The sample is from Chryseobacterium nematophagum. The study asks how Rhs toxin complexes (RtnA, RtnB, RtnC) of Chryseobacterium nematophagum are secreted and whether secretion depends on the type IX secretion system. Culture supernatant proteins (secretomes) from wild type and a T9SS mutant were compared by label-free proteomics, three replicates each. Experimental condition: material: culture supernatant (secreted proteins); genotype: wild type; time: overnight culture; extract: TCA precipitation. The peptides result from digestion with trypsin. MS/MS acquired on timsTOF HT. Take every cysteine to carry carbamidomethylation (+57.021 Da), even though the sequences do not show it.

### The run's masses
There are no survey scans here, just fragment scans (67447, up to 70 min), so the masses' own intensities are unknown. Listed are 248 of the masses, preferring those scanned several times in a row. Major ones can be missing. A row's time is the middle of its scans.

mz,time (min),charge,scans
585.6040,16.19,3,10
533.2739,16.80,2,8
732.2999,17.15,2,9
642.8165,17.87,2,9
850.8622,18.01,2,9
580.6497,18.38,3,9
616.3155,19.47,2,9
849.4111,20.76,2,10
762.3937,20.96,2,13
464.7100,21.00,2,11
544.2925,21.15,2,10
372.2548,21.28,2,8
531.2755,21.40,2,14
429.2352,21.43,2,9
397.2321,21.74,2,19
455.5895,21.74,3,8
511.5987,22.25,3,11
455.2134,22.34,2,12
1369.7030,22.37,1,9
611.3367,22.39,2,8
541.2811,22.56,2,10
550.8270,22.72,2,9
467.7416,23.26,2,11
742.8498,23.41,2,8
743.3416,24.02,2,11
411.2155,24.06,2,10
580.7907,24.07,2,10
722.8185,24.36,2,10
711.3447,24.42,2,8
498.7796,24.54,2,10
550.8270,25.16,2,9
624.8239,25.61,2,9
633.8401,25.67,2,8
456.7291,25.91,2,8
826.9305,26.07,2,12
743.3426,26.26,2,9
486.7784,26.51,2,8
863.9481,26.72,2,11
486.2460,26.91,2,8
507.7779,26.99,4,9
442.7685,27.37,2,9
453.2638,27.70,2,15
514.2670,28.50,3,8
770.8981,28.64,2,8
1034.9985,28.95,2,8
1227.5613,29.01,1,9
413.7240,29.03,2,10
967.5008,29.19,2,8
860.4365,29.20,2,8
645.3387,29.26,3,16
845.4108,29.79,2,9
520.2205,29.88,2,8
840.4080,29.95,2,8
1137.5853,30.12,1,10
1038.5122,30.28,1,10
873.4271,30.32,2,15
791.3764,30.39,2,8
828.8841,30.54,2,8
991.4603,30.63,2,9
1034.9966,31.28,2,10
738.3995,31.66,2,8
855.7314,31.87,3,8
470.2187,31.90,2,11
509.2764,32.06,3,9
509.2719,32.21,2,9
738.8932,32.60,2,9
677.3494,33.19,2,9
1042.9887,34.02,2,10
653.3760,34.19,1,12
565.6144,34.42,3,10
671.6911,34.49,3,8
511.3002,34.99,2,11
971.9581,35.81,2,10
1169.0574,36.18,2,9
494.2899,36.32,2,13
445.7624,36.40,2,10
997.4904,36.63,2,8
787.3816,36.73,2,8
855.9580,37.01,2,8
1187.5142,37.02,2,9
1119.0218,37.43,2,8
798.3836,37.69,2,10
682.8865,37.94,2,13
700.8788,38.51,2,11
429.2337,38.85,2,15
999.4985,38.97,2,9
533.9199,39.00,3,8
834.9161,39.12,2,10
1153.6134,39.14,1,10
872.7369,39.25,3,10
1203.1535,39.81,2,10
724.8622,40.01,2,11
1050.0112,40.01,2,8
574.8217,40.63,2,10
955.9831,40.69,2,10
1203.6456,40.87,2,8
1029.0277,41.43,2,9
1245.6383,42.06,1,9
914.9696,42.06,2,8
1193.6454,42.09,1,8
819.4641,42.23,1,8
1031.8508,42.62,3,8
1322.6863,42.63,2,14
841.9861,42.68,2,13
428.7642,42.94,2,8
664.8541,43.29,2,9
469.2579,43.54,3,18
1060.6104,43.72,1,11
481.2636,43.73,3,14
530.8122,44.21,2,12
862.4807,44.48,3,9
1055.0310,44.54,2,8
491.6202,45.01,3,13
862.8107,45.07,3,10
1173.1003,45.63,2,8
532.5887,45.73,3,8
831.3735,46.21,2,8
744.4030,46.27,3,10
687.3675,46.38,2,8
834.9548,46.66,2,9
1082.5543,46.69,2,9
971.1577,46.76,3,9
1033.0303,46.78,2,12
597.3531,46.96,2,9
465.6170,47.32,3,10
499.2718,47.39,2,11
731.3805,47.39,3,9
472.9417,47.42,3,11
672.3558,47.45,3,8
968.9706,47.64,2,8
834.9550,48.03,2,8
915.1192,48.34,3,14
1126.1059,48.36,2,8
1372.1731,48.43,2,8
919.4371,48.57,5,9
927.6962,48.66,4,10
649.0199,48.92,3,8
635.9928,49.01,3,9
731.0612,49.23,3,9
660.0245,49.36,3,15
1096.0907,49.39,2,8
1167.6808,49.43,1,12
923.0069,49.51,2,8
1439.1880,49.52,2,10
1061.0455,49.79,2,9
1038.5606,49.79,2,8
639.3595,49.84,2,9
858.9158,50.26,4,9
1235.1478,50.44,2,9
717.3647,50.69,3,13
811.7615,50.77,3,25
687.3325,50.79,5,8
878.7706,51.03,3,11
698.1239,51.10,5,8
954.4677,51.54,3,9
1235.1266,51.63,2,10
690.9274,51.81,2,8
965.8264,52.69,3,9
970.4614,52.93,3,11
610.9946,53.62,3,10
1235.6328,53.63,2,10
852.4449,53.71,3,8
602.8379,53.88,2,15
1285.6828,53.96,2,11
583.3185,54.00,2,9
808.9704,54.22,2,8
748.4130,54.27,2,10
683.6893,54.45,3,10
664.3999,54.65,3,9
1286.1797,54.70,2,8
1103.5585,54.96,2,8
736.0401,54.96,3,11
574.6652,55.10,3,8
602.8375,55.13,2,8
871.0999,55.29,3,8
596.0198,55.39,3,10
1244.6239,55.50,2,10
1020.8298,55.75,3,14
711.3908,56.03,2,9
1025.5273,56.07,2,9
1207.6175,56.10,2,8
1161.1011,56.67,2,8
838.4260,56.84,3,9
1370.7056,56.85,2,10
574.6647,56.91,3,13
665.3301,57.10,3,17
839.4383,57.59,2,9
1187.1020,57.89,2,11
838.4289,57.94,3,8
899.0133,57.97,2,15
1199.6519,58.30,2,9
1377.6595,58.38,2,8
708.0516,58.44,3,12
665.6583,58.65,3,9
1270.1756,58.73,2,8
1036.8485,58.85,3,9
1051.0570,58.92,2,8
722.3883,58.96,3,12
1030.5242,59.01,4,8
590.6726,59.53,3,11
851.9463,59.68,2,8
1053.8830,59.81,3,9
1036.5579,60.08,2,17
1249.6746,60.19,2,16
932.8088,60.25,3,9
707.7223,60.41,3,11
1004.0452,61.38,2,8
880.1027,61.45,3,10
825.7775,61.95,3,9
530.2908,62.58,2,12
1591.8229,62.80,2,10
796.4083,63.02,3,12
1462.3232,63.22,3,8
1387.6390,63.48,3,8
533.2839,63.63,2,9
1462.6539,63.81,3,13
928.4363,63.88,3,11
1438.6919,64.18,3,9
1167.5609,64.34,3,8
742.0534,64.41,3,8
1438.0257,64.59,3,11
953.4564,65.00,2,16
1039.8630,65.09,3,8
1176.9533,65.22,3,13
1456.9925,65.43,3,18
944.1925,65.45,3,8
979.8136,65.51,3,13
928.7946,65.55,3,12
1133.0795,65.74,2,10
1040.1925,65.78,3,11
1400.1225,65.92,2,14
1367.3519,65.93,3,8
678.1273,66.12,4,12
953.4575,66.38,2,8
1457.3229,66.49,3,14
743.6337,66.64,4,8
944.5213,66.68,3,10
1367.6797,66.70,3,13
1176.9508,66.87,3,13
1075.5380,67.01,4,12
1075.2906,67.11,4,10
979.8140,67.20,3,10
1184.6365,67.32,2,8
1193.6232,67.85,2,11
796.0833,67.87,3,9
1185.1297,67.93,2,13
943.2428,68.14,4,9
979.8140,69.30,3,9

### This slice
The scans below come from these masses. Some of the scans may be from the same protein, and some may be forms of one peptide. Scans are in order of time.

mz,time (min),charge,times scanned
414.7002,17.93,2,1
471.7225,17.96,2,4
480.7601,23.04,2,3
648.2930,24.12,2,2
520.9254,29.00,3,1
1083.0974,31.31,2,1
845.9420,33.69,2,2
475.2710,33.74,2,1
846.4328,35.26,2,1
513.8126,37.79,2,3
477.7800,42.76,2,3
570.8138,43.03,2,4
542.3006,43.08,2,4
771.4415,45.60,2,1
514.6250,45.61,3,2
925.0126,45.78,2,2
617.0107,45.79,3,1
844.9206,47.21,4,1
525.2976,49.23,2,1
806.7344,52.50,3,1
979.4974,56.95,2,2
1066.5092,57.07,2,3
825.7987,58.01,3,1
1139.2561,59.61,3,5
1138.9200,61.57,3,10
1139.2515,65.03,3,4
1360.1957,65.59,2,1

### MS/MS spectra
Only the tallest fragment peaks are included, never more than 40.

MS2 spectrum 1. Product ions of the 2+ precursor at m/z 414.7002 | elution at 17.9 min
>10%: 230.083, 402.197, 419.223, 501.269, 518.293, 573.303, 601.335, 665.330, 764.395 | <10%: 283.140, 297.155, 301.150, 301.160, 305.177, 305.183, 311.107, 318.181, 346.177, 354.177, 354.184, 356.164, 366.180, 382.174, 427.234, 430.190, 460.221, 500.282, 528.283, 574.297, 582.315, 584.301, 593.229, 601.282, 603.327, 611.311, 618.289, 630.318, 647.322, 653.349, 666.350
Fragment assignments:
518.293 → y5
665.330 → y6
601.335 → y6-CH4SO
419.223 → y4
402.197 → y4-NH3
501.269 → y5-NH3
500.282 → y5-H2O
311.107 → b2
305.183 → y3
301.150 → int(VNS)
346.177 → b3-CH4SO
647.322 → y6-H2O
460.221 → b4-CH4SO
283.140 → int(VNS-H2O)
618.289 → b6-CH4SO
Hits:
* YM(ox)VNSAK	very high
Protein: Uncharacterized protein (D1632_05035, A0A3M7LFH3)

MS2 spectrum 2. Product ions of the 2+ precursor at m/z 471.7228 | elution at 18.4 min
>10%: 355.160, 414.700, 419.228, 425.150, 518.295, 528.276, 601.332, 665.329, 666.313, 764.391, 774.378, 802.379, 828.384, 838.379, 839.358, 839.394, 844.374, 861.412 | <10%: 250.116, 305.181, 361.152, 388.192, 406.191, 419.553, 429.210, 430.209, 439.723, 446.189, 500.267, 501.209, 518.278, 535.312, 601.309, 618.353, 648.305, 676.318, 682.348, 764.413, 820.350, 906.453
Against scan 1, this peptide measures about 114.05 Da heavier. Shared peaks include scan 1's y3, y4, y5 and y6. Shifted by that mass: scan 1's b2 to 425.150 (b3 here).
Fragment assignments:
665.329 → y6
601.332 → y6-CH4SO
518.295 → y5
419.228 → y4
764.391 → y7-CH4SO
828.384 → y7
414.700 → y7^2+
425.150 → b3
250.116 → a2
305.181 → y3
406.191 → y7-NH3^2+
648.305 → y6-NH3
439.723 → p-CH4SO^2+
361.152 → b3-CH4SO
Hits:
* NYM(ox)VNSAK	very high
Protein: Uncharacterized protein (D1632_05035, A0A3M7LFH3)

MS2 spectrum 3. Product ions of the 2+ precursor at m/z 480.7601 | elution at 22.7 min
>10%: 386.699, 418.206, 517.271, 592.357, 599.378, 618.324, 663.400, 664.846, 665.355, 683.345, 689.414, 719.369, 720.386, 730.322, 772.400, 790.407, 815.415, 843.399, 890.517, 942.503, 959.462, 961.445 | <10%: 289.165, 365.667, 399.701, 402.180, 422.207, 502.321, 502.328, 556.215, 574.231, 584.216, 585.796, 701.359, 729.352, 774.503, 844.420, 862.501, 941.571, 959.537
Fragment assignments:
618.324 → y5
719.369 → y6
790.407 → y7
517.271 → y4
418.206 → y3
772.400 → y7-H2O
386.699 → y7-H2O^2+
701.359 → y6-H2O
289.165 → y2
Hits:
* GLATTVENR	very high
Protein: Class A beta-lactamase-related serine hydrolase (D1632_04135, A0A3M7LGF2)

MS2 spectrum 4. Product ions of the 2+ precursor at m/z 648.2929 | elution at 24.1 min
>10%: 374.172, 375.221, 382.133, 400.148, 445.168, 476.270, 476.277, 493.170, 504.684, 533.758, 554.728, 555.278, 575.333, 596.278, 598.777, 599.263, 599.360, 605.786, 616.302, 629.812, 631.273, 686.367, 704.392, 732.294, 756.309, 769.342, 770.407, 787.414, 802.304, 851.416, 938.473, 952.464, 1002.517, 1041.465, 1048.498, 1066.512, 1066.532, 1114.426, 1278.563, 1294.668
Fragment assignments:
851.416 → y7
1066.512 → y9
952.464 → y8
575.333 → y5
1048.498 → y9-H2O
476.270 → y4
704.392 → y6
375.221 → y3
686.367 → y6-H2O
533.758 → y9^2+
802.304 → b7-H2O
787.414 → y7-CH4SO
445.168 → b4
Hits:
* NDNTM(ox)EVTDLK	very high
Protein: Class A beta-lactamase-related serine hydrolase (D1632_04135, A0A3M7LGF2)

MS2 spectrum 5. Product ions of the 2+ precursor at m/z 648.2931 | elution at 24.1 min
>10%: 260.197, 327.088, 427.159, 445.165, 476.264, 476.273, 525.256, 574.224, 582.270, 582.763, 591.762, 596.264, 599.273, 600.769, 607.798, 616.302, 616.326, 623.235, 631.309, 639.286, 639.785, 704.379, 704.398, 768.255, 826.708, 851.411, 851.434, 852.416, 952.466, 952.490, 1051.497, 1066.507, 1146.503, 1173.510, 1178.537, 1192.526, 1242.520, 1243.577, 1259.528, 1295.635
Same precursor as scan 4 and at about the same time. Shared peaks include scan 4's b4, y4, y6, y7, y8 and y9.
Fragment assignments:
476.273 → y4
639.785 → p-NH3^2+
704.379 → y6
639.286 → p-H2O^2+
1066.507 → y9
952.466 → y8
852.416 → y7 isotope
582.763 → y10-NH3^2+
851.411 → y7
427.159 → b4-H2O
327.088 → b3-NH3
260.197 → y2
445.165 → b4
582.270 → y10-H2O^2+
Hits:
* NDNTM(ox)EVTDLK	very high
Protein: Class A beta-lactamase-related serine hydrolase (D1632_04135, A0A3M7LGF2)

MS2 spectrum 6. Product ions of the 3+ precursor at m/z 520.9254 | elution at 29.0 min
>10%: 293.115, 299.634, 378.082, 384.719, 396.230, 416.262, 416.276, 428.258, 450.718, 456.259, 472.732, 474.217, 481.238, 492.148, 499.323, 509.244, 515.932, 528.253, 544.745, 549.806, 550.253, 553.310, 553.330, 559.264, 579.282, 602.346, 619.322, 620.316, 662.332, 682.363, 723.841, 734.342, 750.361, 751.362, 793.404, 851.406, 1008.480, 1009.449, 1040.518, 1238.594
Fragment assignments:
416.262 → y3
619.322 → b5
553.330 → y4
682.363 → y5
456.259 → b4
793.404 → y6-H2O
544.745 → y8-NH3^2+
750.361 → b6
Hits:
* GRLEYMEEHLQR	very high
Protein: Proline dehydrogenase (D1631_11545, A0A3M7TG86)

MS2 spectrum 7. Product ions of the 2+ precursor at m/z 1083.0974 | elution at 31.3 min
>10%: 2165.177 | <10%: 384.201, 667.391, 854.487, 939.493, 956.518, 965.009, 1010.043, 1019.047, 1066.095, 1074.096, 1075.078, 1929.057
Fragment assignments:
2165.177 → p
1929.057 → y18
384.201 → b3
1074.096 → p-H2O^2+
956.518 → y18-NH3^2+
1010.043 → b19^2+
667.391 → b6
965.009 → y18^2+
Hits:
* VHFIGLVSNGGVHSHINHLK	low
Protein: 2,3-bisphosphoglycerate-independent phosphoglycerate mutase (gpmI, A0A3M7LCH8), if the peptide is right

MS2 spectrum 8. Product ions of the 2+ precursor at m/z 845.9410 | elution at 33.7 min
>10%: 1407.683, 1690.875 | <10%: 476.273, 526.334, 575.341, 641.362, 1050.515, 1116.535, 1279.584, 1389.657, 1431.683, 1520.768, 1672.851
Fragment assignments:
1690.875 → p
1407.683 → y12
1520.768 → y13
1279.584 → y11
1431.683 → b13
1116.535 → b10
476.273 → y4
575.341 → y5
641.362 → b6
526.334 → b5
1050.515 → y9
1389.657 → y12-H2O
Hits:
* GLIKNDNTMEVTDLK	very high
Protein: Class A beta-lactamase-related serine hydrolase (D1632_04135, A0A3M7LGF2)

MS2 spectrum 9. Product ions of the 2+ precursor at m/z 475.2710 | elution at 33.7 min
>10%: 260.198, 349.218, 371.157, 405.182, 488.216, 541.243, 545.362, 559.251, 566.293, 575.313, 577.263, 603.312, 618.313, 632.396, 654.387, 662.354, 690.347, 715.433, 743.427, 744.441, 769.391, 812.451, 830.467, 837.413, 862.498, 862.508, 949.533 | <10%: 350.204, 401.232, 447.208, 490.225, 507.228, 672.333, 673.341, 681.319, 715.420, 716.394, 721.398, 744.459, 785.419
Fragment assignments:
949.533 → p
862.508 → y8
690.347 → b7
559.251 → b6-H2O
577.263 → b6
662.354 → a7
488.216 → b5-H2O
632.396 → y6
260.198 → y2
545.362 → y5
349.218 → y7-H2O^2+
405.182 → b4
715.433 → y7
785.419 → b8-H2O
672.333 → b7-H2O
Hits:
* SFT(-h2o)STAILK	moderate
* S(-h2o)FTSTAILK	very low
Protein: Class A beta-lactamase-related serine hydrolase (D1632_04135, A0A3M7LGF2)

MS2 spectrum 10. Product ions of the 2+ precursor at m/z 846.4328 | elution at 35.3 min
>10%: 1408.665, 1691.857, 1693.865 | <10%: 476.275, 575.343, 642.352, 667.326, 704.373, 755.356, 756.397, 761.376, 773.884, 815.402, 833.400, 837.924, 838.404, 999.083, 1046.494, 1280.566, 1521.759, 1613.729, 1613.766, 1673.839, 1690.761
Relative to scan 8, this peptide measures about 0.98 Da heavier. Recurring here: that scan's y4 and y5. Moved by the same mass: that scan's b6 to 642.352, y11 to 1280.566, y12 to 1408.665, y13 to 1521.759.
Fragment assignments:
1691.857 → p
1408.665 → y12
837.924 → p-NH3^2+
1521.759 → y13
761.376 → y13^2+
476.275 → y4
1280.566 → y11
642.352 → b6
704.373 → y6
575.343 → y5
756.397 → b7
Hits:
* GLIKN(deam)DNTMEVTDLK	high
Protein: Class A beta-lactamase-related serine hydrolase (D1632_04135, A0A3M7LGF2)

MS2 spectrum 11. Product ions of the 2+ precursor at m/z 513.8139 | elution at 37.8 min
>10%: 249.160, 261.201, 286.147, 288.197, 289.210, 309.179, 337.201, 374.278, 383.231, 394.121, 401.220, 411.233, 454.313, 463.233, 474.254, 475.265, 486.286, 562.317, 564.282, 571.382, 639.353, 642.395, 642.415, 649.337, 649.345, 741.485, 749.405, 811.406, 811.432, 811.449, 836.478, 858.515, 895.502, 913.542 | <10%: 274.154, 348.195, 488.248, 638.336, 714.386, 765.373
Fragment assignments:
571.382 → y5
642.415 → y6
913.542 → y9
741.485 → y7
749.405 → b8-H2O
383.231 → int(APTI)
Hits:
* LGDVAPTILK	high
Protein: 2,3-bisphosphoglycerate-independent phosphoglycerate mutase (gpmI, A0A3M7LCH8)

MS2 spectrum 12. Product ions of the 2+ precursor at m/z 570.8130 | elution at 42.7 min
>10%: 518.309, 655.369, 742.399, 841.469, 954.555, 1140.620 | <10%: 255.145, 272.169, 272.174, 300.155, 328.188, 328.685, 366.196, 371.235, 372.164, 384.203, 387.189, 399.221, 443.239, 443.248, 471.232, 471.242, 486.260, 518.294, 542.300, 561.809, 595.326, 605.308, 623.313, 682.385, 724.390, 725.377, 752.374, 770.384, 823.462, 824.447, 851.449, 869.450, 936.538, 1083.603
Fragment assignments:
742.399 → y6
1140.620 → p
841.469 → y7
518.309 → y4
655.369 → y5
954.555 → y8
300.155 → b3
724.390 → y6-H2O
371.235 → y3
770.384 → b7
623.313 → b6
372.164 → int(SHF)
328.188 → y5^2+
869.450 → b8
272.174 → y2
605.308 → b6-H2O
824.447 → y7-NH3
1083.603 → y9
561.809 → p-H2O^2+
752.374 → b7-H2O
851.449 → b8-H2O
936.538 → y8-H2O
823.462 → y7-H2O
725.377 → y6-NH3
399.221 → b4
384.203 → int(HFV)
255.145 → y2-NH3
486.260 → b5
542.300 → y9^2+
Hits:
* GELVSHFVPR	very high
Protein: Uncharacterized protein (D1632_05035, A0A3M7LFH3)

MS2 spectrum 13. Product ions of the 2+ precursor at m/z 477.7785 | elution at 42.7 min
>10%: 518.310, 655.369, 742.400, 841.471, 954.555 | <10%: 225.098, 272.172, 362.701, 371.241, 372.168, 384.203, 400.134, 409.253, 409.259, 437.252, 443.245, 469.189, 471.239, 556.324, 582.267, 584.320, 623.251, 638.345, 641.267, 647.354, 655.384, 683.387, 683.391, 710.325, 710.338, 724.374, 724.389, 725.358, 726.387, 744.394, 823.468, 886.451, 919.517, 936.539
Against scan 12, the neutral mass is about 186.07 Da lighter. Shared peaks include that scan's y2, y3, y4, y5, y6 and y7. Moved by the same mass: scan 12's b6 to 437.252 (b4 here), b7 to 584.320 (b5 here), b8 to 683.387 (b6 here).
Fragment assignments:
742.400 → y6
518.310 → y4
655.369 → y5
954.555 → p
841.471 → y7
371.241 → y3
372.168 → int(SHF)
272.172 → y2
471.239 → int(VSHF)
724.389 → y6-H2O
584.320 → b5
638.345 → y5-NH3
409.259 → a4
437.252 → b4
362.701 → y6-H2O^2+
683.387 → b6
225.098 → int(SH)
384.203 → int(HFV)
556.324 → a5
Hits:
* LVSHFVPR	very high
Protein: Uncharacterized protein (D1632_05035, A0A3M7LFH3)

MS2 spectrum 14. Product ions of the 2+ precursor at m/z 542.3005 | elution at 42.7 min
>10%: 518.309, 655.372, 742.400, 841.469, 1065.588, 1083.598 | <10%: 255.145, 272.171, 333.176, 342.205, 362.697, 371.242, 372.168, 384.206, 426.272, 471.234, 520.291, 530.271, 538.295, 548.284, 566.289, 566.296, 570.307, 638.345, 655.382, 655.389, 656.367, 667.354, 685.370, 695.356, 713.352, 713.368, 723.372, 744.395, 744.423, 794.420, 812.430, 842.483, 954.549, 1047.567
Against scan 12, the neutral mass is about 57.02 Da lighter. Shared peaks include scan 12's y2, y3, y4, y5, y6, y7 and y8. Shifted by that mass: that scan's b4 to 342.205 (b3 here), b6 to 566.296 (b5 here), b7 to 713.368 (b6 here), b8 to 812.430 (b7 here).
Fragment assignments:
742.400 → y6
841.469 → y7
1083.598 → p
518.309 → y4
655.372 → y5
548.284 → b5-H2O
954.549 → y8
371.242 → y3
812.430 → b7
794.420 → b7-H2O
695.356 → b6-H2O
272.171 → y2
471.234 → int(VSHF)
713.368 → b6
372.168 → int(SHF)
342.205 → b3
255.145 → y2-NH3
566.296 → b5
685.370 → a6
362.697 → y6-H2O^2+
384.206 → int(HFV)
638.345 → y5-NH3
Hits:
* ELVSHFVPR	very high
Protein: Uncharacterized protein (D1632_05035, A0A3M7LFH3)

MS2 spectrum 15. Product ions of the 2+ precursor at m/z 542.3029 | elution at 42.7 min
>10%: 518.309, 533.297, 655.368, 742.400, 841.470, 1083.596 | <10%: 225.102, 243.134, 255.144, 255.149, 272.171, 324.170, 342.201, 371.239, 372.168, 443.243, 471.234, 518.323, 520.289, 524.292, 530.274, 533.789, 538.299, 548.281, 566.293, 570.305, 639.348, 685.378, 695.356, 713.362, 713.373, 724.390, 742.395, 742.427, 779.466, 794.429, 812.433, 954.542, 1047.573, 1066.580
The same precursor as scan 14 and at about the same time. Shared peaks include that scan's b7, y2, y3, y4, y5, y6, y7 and y8.
Fragment assignments:
742.400 → y6
841.470 → y7
518.309 → y4
1083.596 → p
655.368 → y5
533.297 → p-H2O^2+
371.239 → y3
272.171 → y2
471.234 → int(VSHF)
372.168 → int(SHF)
566.293 → b5
548.281 → b5-H2O
812.433 → b7
724.390 → y6-H2O
695.356 → b6-H2O
538.299 → a5
243.134 → b2
954.542 → y8
713.362 → b6
255.144 → y2-NH3
533.789 → p-NH3^2+
342.201 → b3
794.429 → b7-H2O
Hits:
* ELVSHFVPR	very high
Protein: Uncharacterized protein (D1632_05035, A0A3M7LFH3)

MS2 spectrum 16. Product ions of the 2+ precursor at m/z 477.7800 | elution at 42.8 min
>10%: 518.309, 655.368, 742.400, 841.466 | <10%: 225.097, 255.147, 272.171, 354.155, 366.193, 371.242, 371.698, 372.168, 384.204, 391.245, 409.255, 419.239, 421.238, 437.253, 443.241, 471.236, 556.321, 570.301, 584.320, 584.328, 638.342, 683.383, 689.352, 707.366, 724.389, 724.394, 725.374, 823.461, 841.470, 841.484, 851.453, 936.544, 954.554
Same precursor as scan 13 and at about the same time. The peaks in common include that scan's b5, b6, y2, y3, y4, y5, y6 and y7.
Fragment assignments:
742.400 → y6
518.309 → y4
655.368 → y5
841.466 → y7
954.554 → p
371.242 → y3
372.168 → int(SHF)
471.236 → int(VSHF)
272.171 → y2
724.389 → y6-H2O
255.147 → y2-NH3
725.374 → y6-NH3
823.461 → y7-H2O
437.253 → b4
384.204 → int(HFV)
421.238 → y7^2+
584.320 → b5
683.383 → b6
371.698 → y6^2+
225.097 → int(SH)
419.239 → b4-H2O
409.255 → a4
354.155 → int(SHF-H2O)
556.321 → a5
638.342 → y5-NH3
Hits:
* LVSHFVPR	very high
Protein: Uncharacterized protein (D1632_05035, A0A3M7LFH3)

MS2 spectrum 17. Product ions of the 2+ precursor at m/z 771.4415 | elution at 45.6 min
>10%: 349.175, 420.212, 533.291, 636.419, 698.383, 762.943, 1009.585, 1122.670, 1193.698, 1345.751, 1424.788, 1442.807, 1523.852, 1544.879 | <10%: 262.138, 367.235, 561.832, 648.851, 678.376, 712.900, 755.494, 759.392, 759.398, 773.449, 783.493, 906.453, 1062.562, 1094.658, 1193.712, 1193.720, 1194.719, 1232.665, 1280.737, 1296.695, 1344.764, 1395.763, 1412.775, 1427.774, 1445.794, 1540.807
Fragment assignments:
1442.807 → y13
1009.585 → b9
349.175 → y3
533.291 → y5
1193.698 → b11
1122.670 → b10
698.383 → b13^2+
1345.751 → y12
420.212 → y4
1424.788 → y13-H2O
636.419 → b6
1232.665 → y11
1395.763 → b13
1280.737 → b12
759.392 → y7
262.138 → y2
906.453 → y8
712.900 → y13-H2O^2+
755.494 → a7
1062.562 → y9
561.832 → b10^2+
367.235 → b4
783.493 → b7
Hits:
* VPIGIRFPELASDK	very high
Protein: Class A beta-lactamase-related serine hydrolase (D1632_04135, A0A3M7LGF2)

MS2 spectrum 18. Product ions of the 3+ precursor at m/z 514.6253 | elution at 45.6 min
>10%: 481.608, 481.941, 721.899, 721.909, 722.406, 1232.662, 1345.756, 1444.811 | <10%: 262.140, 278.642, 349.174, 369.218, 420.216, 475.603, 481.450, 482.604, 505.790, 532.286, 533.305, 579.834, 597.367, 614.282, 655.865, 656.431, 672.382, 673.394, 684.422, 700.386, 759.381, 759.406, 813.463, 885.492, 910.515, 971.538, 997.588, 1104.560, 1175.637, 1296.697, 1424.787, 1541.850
Same neutral mass as scan 17, at another charge and at about the same time. Recurring here: that scan's y2, y3, y4, y7, y11 and y12.
Fragment assignments:
1232.662 → y11
1345.756 → y12
481.941 → y13^3+ isotope
481.608 → y13^3+
721.899 → y13^2+
1175.637 → y10
349.174 → y3
759.381 → y7
1424.787 → y13-H2O
420.216 → y4
684.422 → int(PIGIRF)
262.140 → y2
597.367 → b11^2+
Hits:
* VPIGIRFPELASDK	very high
Protein: Class A beta-lactamase-related serine hydrolase (D1632_04135, A0A3M7LGF2)

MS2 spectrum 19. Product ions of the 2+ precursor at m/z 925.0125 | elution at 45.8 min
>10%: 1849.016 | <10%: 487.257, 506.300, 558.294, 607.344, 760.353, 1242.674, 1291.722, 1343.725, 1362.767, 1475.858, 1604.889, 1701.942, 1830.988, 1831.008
Fragment assignments:
1849.016 → p
1701.942 → y15
506.300 → y4
607.344 → y5
1362.767 → y12
1604.889 → y14
1291.722 → y11
1343.725 → b12
1475.858 → y13
1242.674 → b11
558.294 → b5
760.353 → b7
487.257 → b4
Hits:
* FPELASDKQLLTPYVK	very high
Protein: Class A beta-lactamase-related serine hydrolase (D1632_04135, A0A3M7LGF2)

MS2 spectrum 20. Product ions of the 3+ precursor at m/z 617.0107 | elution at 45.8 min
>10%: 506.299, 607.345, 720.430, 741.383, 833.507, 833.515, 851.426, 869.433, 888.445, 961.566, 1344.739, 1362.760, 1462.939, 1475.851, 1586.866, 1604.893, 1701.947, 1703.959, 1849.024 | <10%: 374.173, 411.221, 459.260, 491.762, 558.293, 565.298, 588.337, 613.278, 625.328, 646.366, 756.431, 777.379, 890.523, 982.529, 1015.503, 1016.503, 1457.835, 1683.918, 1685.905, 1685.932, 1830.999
The same neutral mass as scan 19, in a different charge state and at about the same time. Shared peaks include that scan's b5, y4, y5, y12, y13, y14 and y15.
Fragment assignments:
1701.947 → y15
1604.893 → y14
506.299 → y4
720.430 → y6
607.345 → y5
1475.851 → y13
1849.024 → p
1362.760 → y12
888.445 → b8
1586.866 → y14-H2O
833.515 → y7
961.566 → y8
1344.739 → y12-H2O
374.173 → b3
1016.503 → b9
1683.918 → y15-H2O
411.221 → int(PELA)
646.366 → y11^2+
558.293 → b5
1457.835 → y13-H2O
565.298 → b10^2+
Hits:
* FPELASDKQLLTPYVK	very high
Protein: Class A beta-lactamase-related serine hydrolase (D1632_04135, A0A3M7LGF2)

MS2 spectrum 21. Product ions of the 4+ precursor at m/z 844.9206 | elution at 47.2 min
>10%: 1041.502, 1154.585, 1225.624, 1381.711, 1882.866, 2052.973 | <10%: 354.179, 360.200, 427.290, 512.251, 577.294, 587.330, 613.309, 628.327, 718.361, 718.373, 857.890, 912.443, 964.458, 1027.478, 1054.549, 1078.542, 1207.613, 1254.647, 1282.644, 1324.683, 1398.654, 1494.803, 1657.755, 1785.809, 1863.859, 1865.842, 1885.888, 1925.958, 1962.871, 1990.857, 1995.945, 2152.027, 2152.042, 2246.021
Fragment assignments:
1882.866 → y19
1225.624 → b12
2052.973 → y21
1041.502 → b10
1154.585 → b11
1381.711 → b14
1995.945 → y20
912.443 → y9
1785.809 → y18
1865.842 → y19-NH3
613.309 → b12^2+
2152.042 → y22
718.361 → y7
1398.654 → y14
857.890 → y17^2+
1657.755 → y16
354.179 → int(PAGQ)
1207.613 → b12-H2O
587.330 → y6
1324.683 → b13
360.200 → y4
1494.803 → b15
512.251 → b10-H2O^2+
Hits:
* FPHTTLEASGLAVGLPAGQMGNSEVGHMNLGAGR	high
Protein: 2,3-bisphosphoglycerate-independent phosphoglycerate mutase (gpmI, A0A3M7LCH8)

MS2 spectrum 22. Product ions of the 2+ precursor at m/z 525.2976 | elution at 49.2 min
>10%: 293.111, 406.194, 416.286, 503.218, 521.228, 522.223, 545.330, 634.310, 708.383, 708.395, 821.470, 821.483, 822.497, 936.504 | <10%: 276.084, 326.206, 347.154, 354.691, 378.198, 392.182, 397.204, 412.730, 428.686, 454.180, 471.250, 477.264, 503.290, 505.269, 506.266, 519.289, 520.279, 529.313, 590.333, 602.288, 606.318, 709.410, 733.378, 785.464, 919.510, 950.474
Fragment assignments:
936.504 → y8
821.470 → y7
545.330 → y5
708.395 → y6
416.286 → y4
521.228 → int(DLYE)
634.310 → b5
392.182 → int(DLY)
505.269 → b4
606.318 → a5
Hits:
* IDLYELVGK	very high
Protein: Proline dehydrogenase (D1631_11545, A0A3M7TG86)

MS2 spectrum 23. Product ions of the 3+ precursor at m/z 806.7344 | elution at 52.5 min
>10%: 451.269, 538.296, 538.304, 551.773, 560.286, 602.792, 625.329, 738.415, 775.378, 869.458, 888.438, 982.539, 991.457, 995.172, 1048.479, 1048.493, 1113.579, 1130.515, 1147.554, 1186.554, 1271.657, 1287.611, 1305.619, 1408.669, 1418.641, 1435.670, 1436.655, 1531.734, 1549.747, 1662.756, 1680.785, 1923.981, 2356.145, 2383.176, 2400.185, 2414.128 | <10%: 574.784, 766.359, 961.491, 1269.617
Fragment assignments:
869.458 → y7
625.329 → y5
738.415 → y6
1305.619 → b14
1287.611 → b14-H2O
1549.747 → b16
1418.641 → b15-H2O
982.539 → y8
775.378 → b16^2+
1662.756 → b17-H2O
1680.785 → b17
1048.479 → b11
1436.655 → b15
1271.657 → y11
538.296 → y4
1531.734 → b16-H2O
1130.515 → b12-NH3
1186.554 → b13-H2O
602.792 → b13^2+
1113.579 → y9
451.269 → y3
1408.669 → a15
1147.554 → b12
991.457 → b10
888.438 → b18-H2O^2+
766.359 → b16-H2O^2+
Hits:
* NASPHIAEGNGVGTMLMLSSYIR	very high
Protein: Class A beta-lactamase-related serine hydrolase (D1632_04135, A0A3M7LGF2)

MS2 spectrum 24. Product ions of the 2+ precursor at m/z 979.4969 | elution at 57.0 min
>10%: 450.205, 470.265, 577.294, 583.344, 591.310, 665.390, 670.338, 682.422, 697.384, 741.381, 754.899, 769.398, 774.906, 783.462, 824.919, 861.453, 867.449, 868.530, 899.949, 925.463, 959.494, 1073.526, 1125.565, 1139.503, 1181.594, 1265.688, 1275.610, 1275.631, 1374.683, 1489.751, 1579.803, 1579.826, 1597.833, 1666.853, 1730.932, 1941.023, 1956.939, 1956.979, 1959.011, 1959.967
Fragment assignments:
769.398 → y14^2+
1181.594 → b11
577.294 → y5
591.310 → y11^2+
Hits:
* SFEGKDIAFVSISLDSDK	very low
* NLNIEIENIHKEYSNK	very low
Protein: TlpA family protein disulfide reductase (D1631_18605, A0A3M7TE89), if the peptide is right

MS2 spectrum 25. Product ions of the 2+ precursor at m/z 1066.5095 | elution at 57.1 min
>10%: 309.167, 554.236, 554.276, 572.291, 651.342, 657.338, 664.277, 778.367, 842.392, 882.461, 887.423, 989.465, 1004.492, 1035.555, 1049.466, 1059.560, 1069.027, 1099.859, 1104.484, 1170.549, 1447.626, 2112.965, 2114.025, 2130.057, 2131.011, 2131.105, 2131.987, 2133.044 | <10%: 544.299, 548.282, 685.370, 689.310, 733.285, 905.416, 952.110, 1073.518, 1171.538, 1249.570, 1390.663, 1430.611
Fragment assignments:
2131.987 → p
842.392 → y6
572.291 → b5
1447.626 → y11
882.461 → b8-H2O
989.465 → y7
1104.484 → y8
554.276 → b5-H2O
1430.611 → y11-NH3
544.299 → a5
685.370 → b6
Hits:
* EITEVLSQQDFPEFFM(ox)R	high
Protein: 2,3-bisphosphoglycerate-independent phosphoglycerate mutase (gpmI, A0A3M7LCH8)

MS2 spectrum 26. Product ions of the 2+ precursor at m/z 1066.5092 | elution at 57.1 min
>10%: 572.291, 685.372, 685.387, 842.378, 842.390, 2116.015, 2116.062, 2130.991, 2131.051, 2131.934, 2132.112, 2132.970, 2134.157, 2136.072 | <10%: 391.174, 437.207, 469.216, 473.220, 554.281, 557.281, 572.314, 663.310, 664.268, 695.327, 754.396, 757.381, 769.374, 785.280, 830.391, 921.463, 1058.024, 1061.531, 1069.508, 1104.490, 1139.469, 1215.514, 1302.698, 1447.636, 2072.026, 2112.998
Same precursor as scan 25 and at about the same time. Recurring here: scan 25's b5, b6, y6, y8 and y11.
Fragment assignments:
842.390 → y6
572.291 → b5
685.372 → b6
554.281 → b5-H2O
473.220 → b4
754.396 → b7-H2O
1447.636 → y11
1104.490 → y8
469.216 → y3
1215.514 → y9-NH3
830.391 → y13^2+
Hits:
* EITEVLSQQDFPEFFM(ox)R	high
Protein: 2,3-bisphosphoglycerate-independent phosphoglycerate mutase (gpmI, A0A3M7LCH8)

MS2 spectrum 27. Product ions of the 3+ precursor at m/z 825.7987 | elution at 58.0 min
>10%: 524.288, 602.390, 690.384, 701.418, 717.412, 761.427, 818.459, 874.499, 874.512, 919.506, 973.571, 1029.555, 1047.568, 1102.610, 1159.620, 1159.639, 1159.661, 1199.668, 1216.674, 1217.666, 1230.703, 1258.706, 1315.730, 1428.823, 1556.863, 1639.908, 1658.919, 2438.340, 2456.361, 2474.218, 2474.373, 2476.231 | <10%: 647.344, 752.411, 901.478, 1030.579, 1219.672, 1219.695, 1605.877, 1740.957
Fragment assignments:
919.506 → y9
1047.568 → y10
818.459 → y8
1159.639 → b11
1315.730 → b13
1639.908 → b16-H2O
1029.555 → b20^2+
717.412 → y7
1556.863 → b15
1258.706 → b12
1102.610 → b10
602.390 → y6
1230.703 → a12
1217.666 → y12
973.571 → b9
524.288 → y10^2+
690.384 → b6
761.427 → b7
1428.823 → b14
874.499 → b8
1199.668 → y12-H2O
1740.957 → b17-H2O
Hits:
* VKLAYDALVEGVGLQTTDALSAIK	very high
Protein: 2,3-bisphosphoglycerate-independent phosphoglycerate mutase (gpmI, A0A3M7LCH8)

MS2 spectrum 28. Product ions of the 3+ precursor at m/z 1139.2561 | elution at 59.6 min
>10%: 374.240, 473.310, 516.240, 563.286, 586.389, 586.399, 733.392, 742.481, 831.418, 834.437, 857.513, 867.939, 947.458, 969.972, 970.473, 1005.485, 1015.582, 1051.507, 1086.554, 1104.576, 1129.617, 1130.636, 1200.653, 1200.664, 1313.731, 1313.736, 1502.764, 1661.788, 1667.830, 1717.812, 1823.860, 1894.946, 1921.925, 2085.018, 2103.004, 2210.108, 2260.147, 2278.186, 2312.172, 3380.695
Fragment assignments:
1129.617 → y11
733.392 → b7
1313.736 → y13
1015.582 → y10
473.310 → y4
742.481 → y7
374.240 → y3
1921.925 → b18-NH3
586.389 → y5
1104.576 → b11
563.286 → b5
857.513 → y8
1086.554 → b11-H2O
1502.764 → b15
1200.664 → y12
834.437 → b8
Hits:
* VFSQTGLTNGVAVNNCYLYLANGTDGVIVLNK selected as M+1	high
Protein: Uncharacterized protein (D1632_05035, A0A3M7LFH3)

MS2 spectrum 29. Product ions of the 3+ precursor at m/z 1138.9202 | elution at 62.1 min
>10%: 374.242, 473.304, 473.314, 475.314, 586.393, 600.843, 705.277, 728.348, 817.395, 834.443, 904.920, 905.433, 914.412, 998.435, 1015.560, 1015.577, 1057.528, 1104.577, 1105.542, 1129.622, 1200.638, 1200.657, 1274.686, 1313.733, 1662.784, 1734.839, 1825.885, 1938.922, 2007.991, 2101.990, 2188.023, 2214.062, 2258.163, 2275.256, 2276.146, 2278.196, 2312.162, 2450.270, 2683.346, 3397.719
Fragment assignments:
1129.622 → y11
586.393 → y5
1104.577 → b11
374.242 → y3
1015.577 → y10
1662.784 → b16
473.304 → y4
1313.733 → y13
1938.922 → b18
2101.990 → b19
1200.657 → y12
1825.885 → b17
1274.686 → b13
600.843 → y12^2+
817.395 → b8-NH3
834.443 → b8
2450.270 → y23-NH3
Hits:
* VFSQTGLTNGVAVNNCYLYLANGTDGVIVLNK	high
Protein: Uncharacterized protein (D1632_05035, A0A3M7LFH3)

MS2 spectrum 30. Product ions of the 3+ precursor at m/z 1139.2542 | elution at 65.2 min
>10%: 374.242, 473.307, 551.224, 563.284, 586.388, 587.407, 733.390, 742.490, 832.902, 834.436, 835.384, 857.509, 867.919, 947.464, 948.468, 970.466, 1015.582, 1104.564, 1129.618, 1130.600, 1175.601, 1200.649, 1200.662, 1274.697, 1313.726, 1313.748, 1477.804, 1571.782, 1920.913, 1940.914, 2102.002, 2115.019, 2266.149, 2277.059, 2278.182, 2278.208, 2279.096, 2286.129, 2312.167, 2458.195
Fragment assignments:
374.242 → y3
1129.618 → y11
1104.564 → b11
1200.662 → y12
586.388 → y5
473.307 → y4
857.509 → y8
1015.582 → y10
1313.748 → y13
948.468 → b9
2312.167 → y21
2458.195 → b23
834.436 → b8
733.390 → b7
742.490 → y7
1175.601 → b12
1274.697 → b13
563.284 → b5
Hits:
* VFSQTGLTNGVAVNN(deam)CYLYLANGTDGVIVLNK	very low
* VFSQTGLTNGVAVN(deam)NCYLYLANGTDGVIVLNK	very low
* VFSQTGLTNGVAVNNCYLYLANGTDGVIVLNK selected as M+1	very low
Protein: Uncharacterized protein (D1632_05035, A0A3M7LFH3), if the peptide is right

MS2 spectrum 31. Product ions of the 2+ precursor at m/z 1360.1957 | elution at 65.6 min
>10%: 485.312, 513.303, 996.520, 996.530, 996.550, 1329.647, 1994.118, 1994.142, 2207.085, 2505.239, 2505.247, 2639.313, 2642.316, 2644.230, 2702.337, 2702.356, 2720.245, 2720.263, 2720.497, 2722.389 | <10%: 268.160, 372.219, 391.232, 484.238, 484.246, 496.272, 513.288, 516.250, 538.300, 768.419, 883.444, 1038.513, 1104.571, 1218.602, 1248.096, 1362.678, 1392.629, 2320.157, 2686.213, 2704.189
Fragment assignments:
2207.085 → y19
513.303 → b5
996.530 → b10
2505.247 → y22
883.444 → b9
1362.678 → y11
2320.157 → y20
391.232 → y3
768.419 → b8
496.272 → b5-NH3
484.238 → int(PGTDI)
538.300 → y4
1038.513 → y8
268.160 → b3-H2O
Hits:
* ITANIPGTDIPYTPNIAEWNFPFK	high
Protein: Class A beta-lactamase-related serine hydrolase (D1632_04135, A0A3M7LGF2)

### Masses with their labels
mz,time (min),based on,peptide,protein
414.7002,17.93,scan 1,YM(ox)VNSAK,Uncharacterized protein (A0A3M7LFH3)
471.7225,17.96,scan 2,NYM(ox)VNSAK,Uncharacterized protein (A0A3M7LFH3)
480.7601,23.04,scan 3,GLATTVENR,Class A beta-lactamase-related serine hydrolase (A0A3M7LGF2)
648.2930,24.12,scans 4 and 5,NDNTM(ox)EVTDLK,Class A beta-lactamase-related serine hydrolase (A0A3M7LGF2)
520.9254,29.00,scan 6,GRLEYMEEHLQR,Proline dehydrogenase (A0A3M7TG86)
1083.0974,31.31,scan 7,VHFIGLVSNGGVHSHINHLK (uncertain),"gpmI, if the peptide is right"
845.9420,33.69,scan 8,GLIKNDNTMEVTDLK,Class A beta-lactamase-related serine hydrolase (A0A3M7LGF2)
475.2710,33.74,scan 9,SFT(-h2o)STAILK (site uncertain),Class A beta-lactamase-related serine hydrolase (A0A3M7LGF2)
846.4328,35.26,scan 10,GLIKN(deam)DNTMEVTDLK,Class A beta-lactamase-related serine hydrolase (A0A3M7LGF2)
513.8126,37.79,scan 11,LGDVAPTILK,gpmI
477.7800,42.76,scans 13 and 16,LVSHFVPR,Uncharacterized protein (A0A3M7LFH3)
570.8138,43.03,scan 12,GELVSHFVPR,Uncharacterized protein (A0A3M7LFH3)
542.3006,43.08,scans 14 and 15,ELVSHFVPR,Uncharacterized protein (A0A3M7LFH3)
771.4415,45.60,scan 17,VPIGIRFPELASDK,Class A beta-lactamase-related serine hydrolase (A0A3M7LGF2)
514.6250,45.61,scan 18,VPIGIRFPELASDK,Class A beta-lactamase-related serine hydrolase (A0A3M7LGF2)
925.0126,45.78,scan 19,FPELASDKQLLTPYVK,Class A beta-lactamase-related serine hydrolase (A0A3M7LGF2)
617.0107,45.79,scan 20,FPELASDKQLLTPYVK,Class A beta-lactamase-related serine hydrolase (A0A3M7LGF2)
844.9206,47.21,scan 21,FPHTTLEASGLAVGLPAGQMGNSEVGHMNLGAGR,gpmI
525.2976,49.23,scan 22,IDLYELVGK,Proline dehydrogenase (A0A3M7TG86)
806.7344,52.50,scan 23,NASPHIAEGNGVGTMLMLSSYIR,Class A beta-lactamase-related serine hydrolase (A0A3M7LGF2)
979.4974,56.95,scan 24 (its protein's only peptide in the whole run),SFEGKDIAFVSISLDSDK (only a guess),"TlpA family protein disulfide reductase (A0A3M7TE89), if the peptide is right (rests on one peptide)"
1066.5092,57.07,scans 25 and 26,EITEVLSQQDFPEFFM(ox)R,gpmI
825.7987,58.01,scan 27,VKLAYDALVEGVGLQTTDALSAIK,gpmI
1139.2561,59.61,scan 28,VFSQTGLTNGVAVNNCYLYLANGTDGVIVLNK selected as M+1,Uncharacterized protein (A0A3M7LFH3)
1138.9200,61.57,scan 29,VFSQTGLTNGVAVNNCYLYLANGTDGVIVLNK,Uncharacterized protein (A0A3M7LFH3)
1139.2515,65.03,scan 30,VFSQTGLTNGVAVNN(deam)CYLYLANGTDGVIVLNK (only a guess),"Uncharacterized protein (A0A3M7LFH3), if the peptide is right"
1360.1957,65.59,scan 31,ITANIPGTDIPYTPNIAEWNFPFK,Class A beta-lactamase-related serine hydrolase (A0A3M7LGF2)

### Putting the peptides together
- Scans 1, 2, 12, 13, 14, 15, 16, 28 and 29: 6 peptides of Uncharacterized protein (D1632_05035, A0A3M7LFH3). These scans cover residues 644-693 of its 733 residues. Scan 30 may belong here too.
- Scans 3, 4, 5, 8, 9, 10, 17, 18, 19, 20, 23 and 31: 8 peptides of Class A beta-lactamase-related serine hydrolase (D1632_04135, A0A3M7LGF2). These scans cover residues 90-98, 111-134, 245-304 and 326-334 of its 407 residues.
- Scans 6 and 22: 2 peptides of Proline dehydrogenase (D1631_11545, A0A3M7TG86). These scans cover residues 136-144 and 218-229 of its 388 residues.
- Scans 11, 21, 25, 26 and 27: 4 peptides of 2,3-bisphosphoglycerate-independent phosphoglycerate mutase (gpmI, A0A3M7LCH8). These scans cover residues 39-72, 197-220, 270-286 and 487-496 of its 513 residues. Scan 7 may belong here too.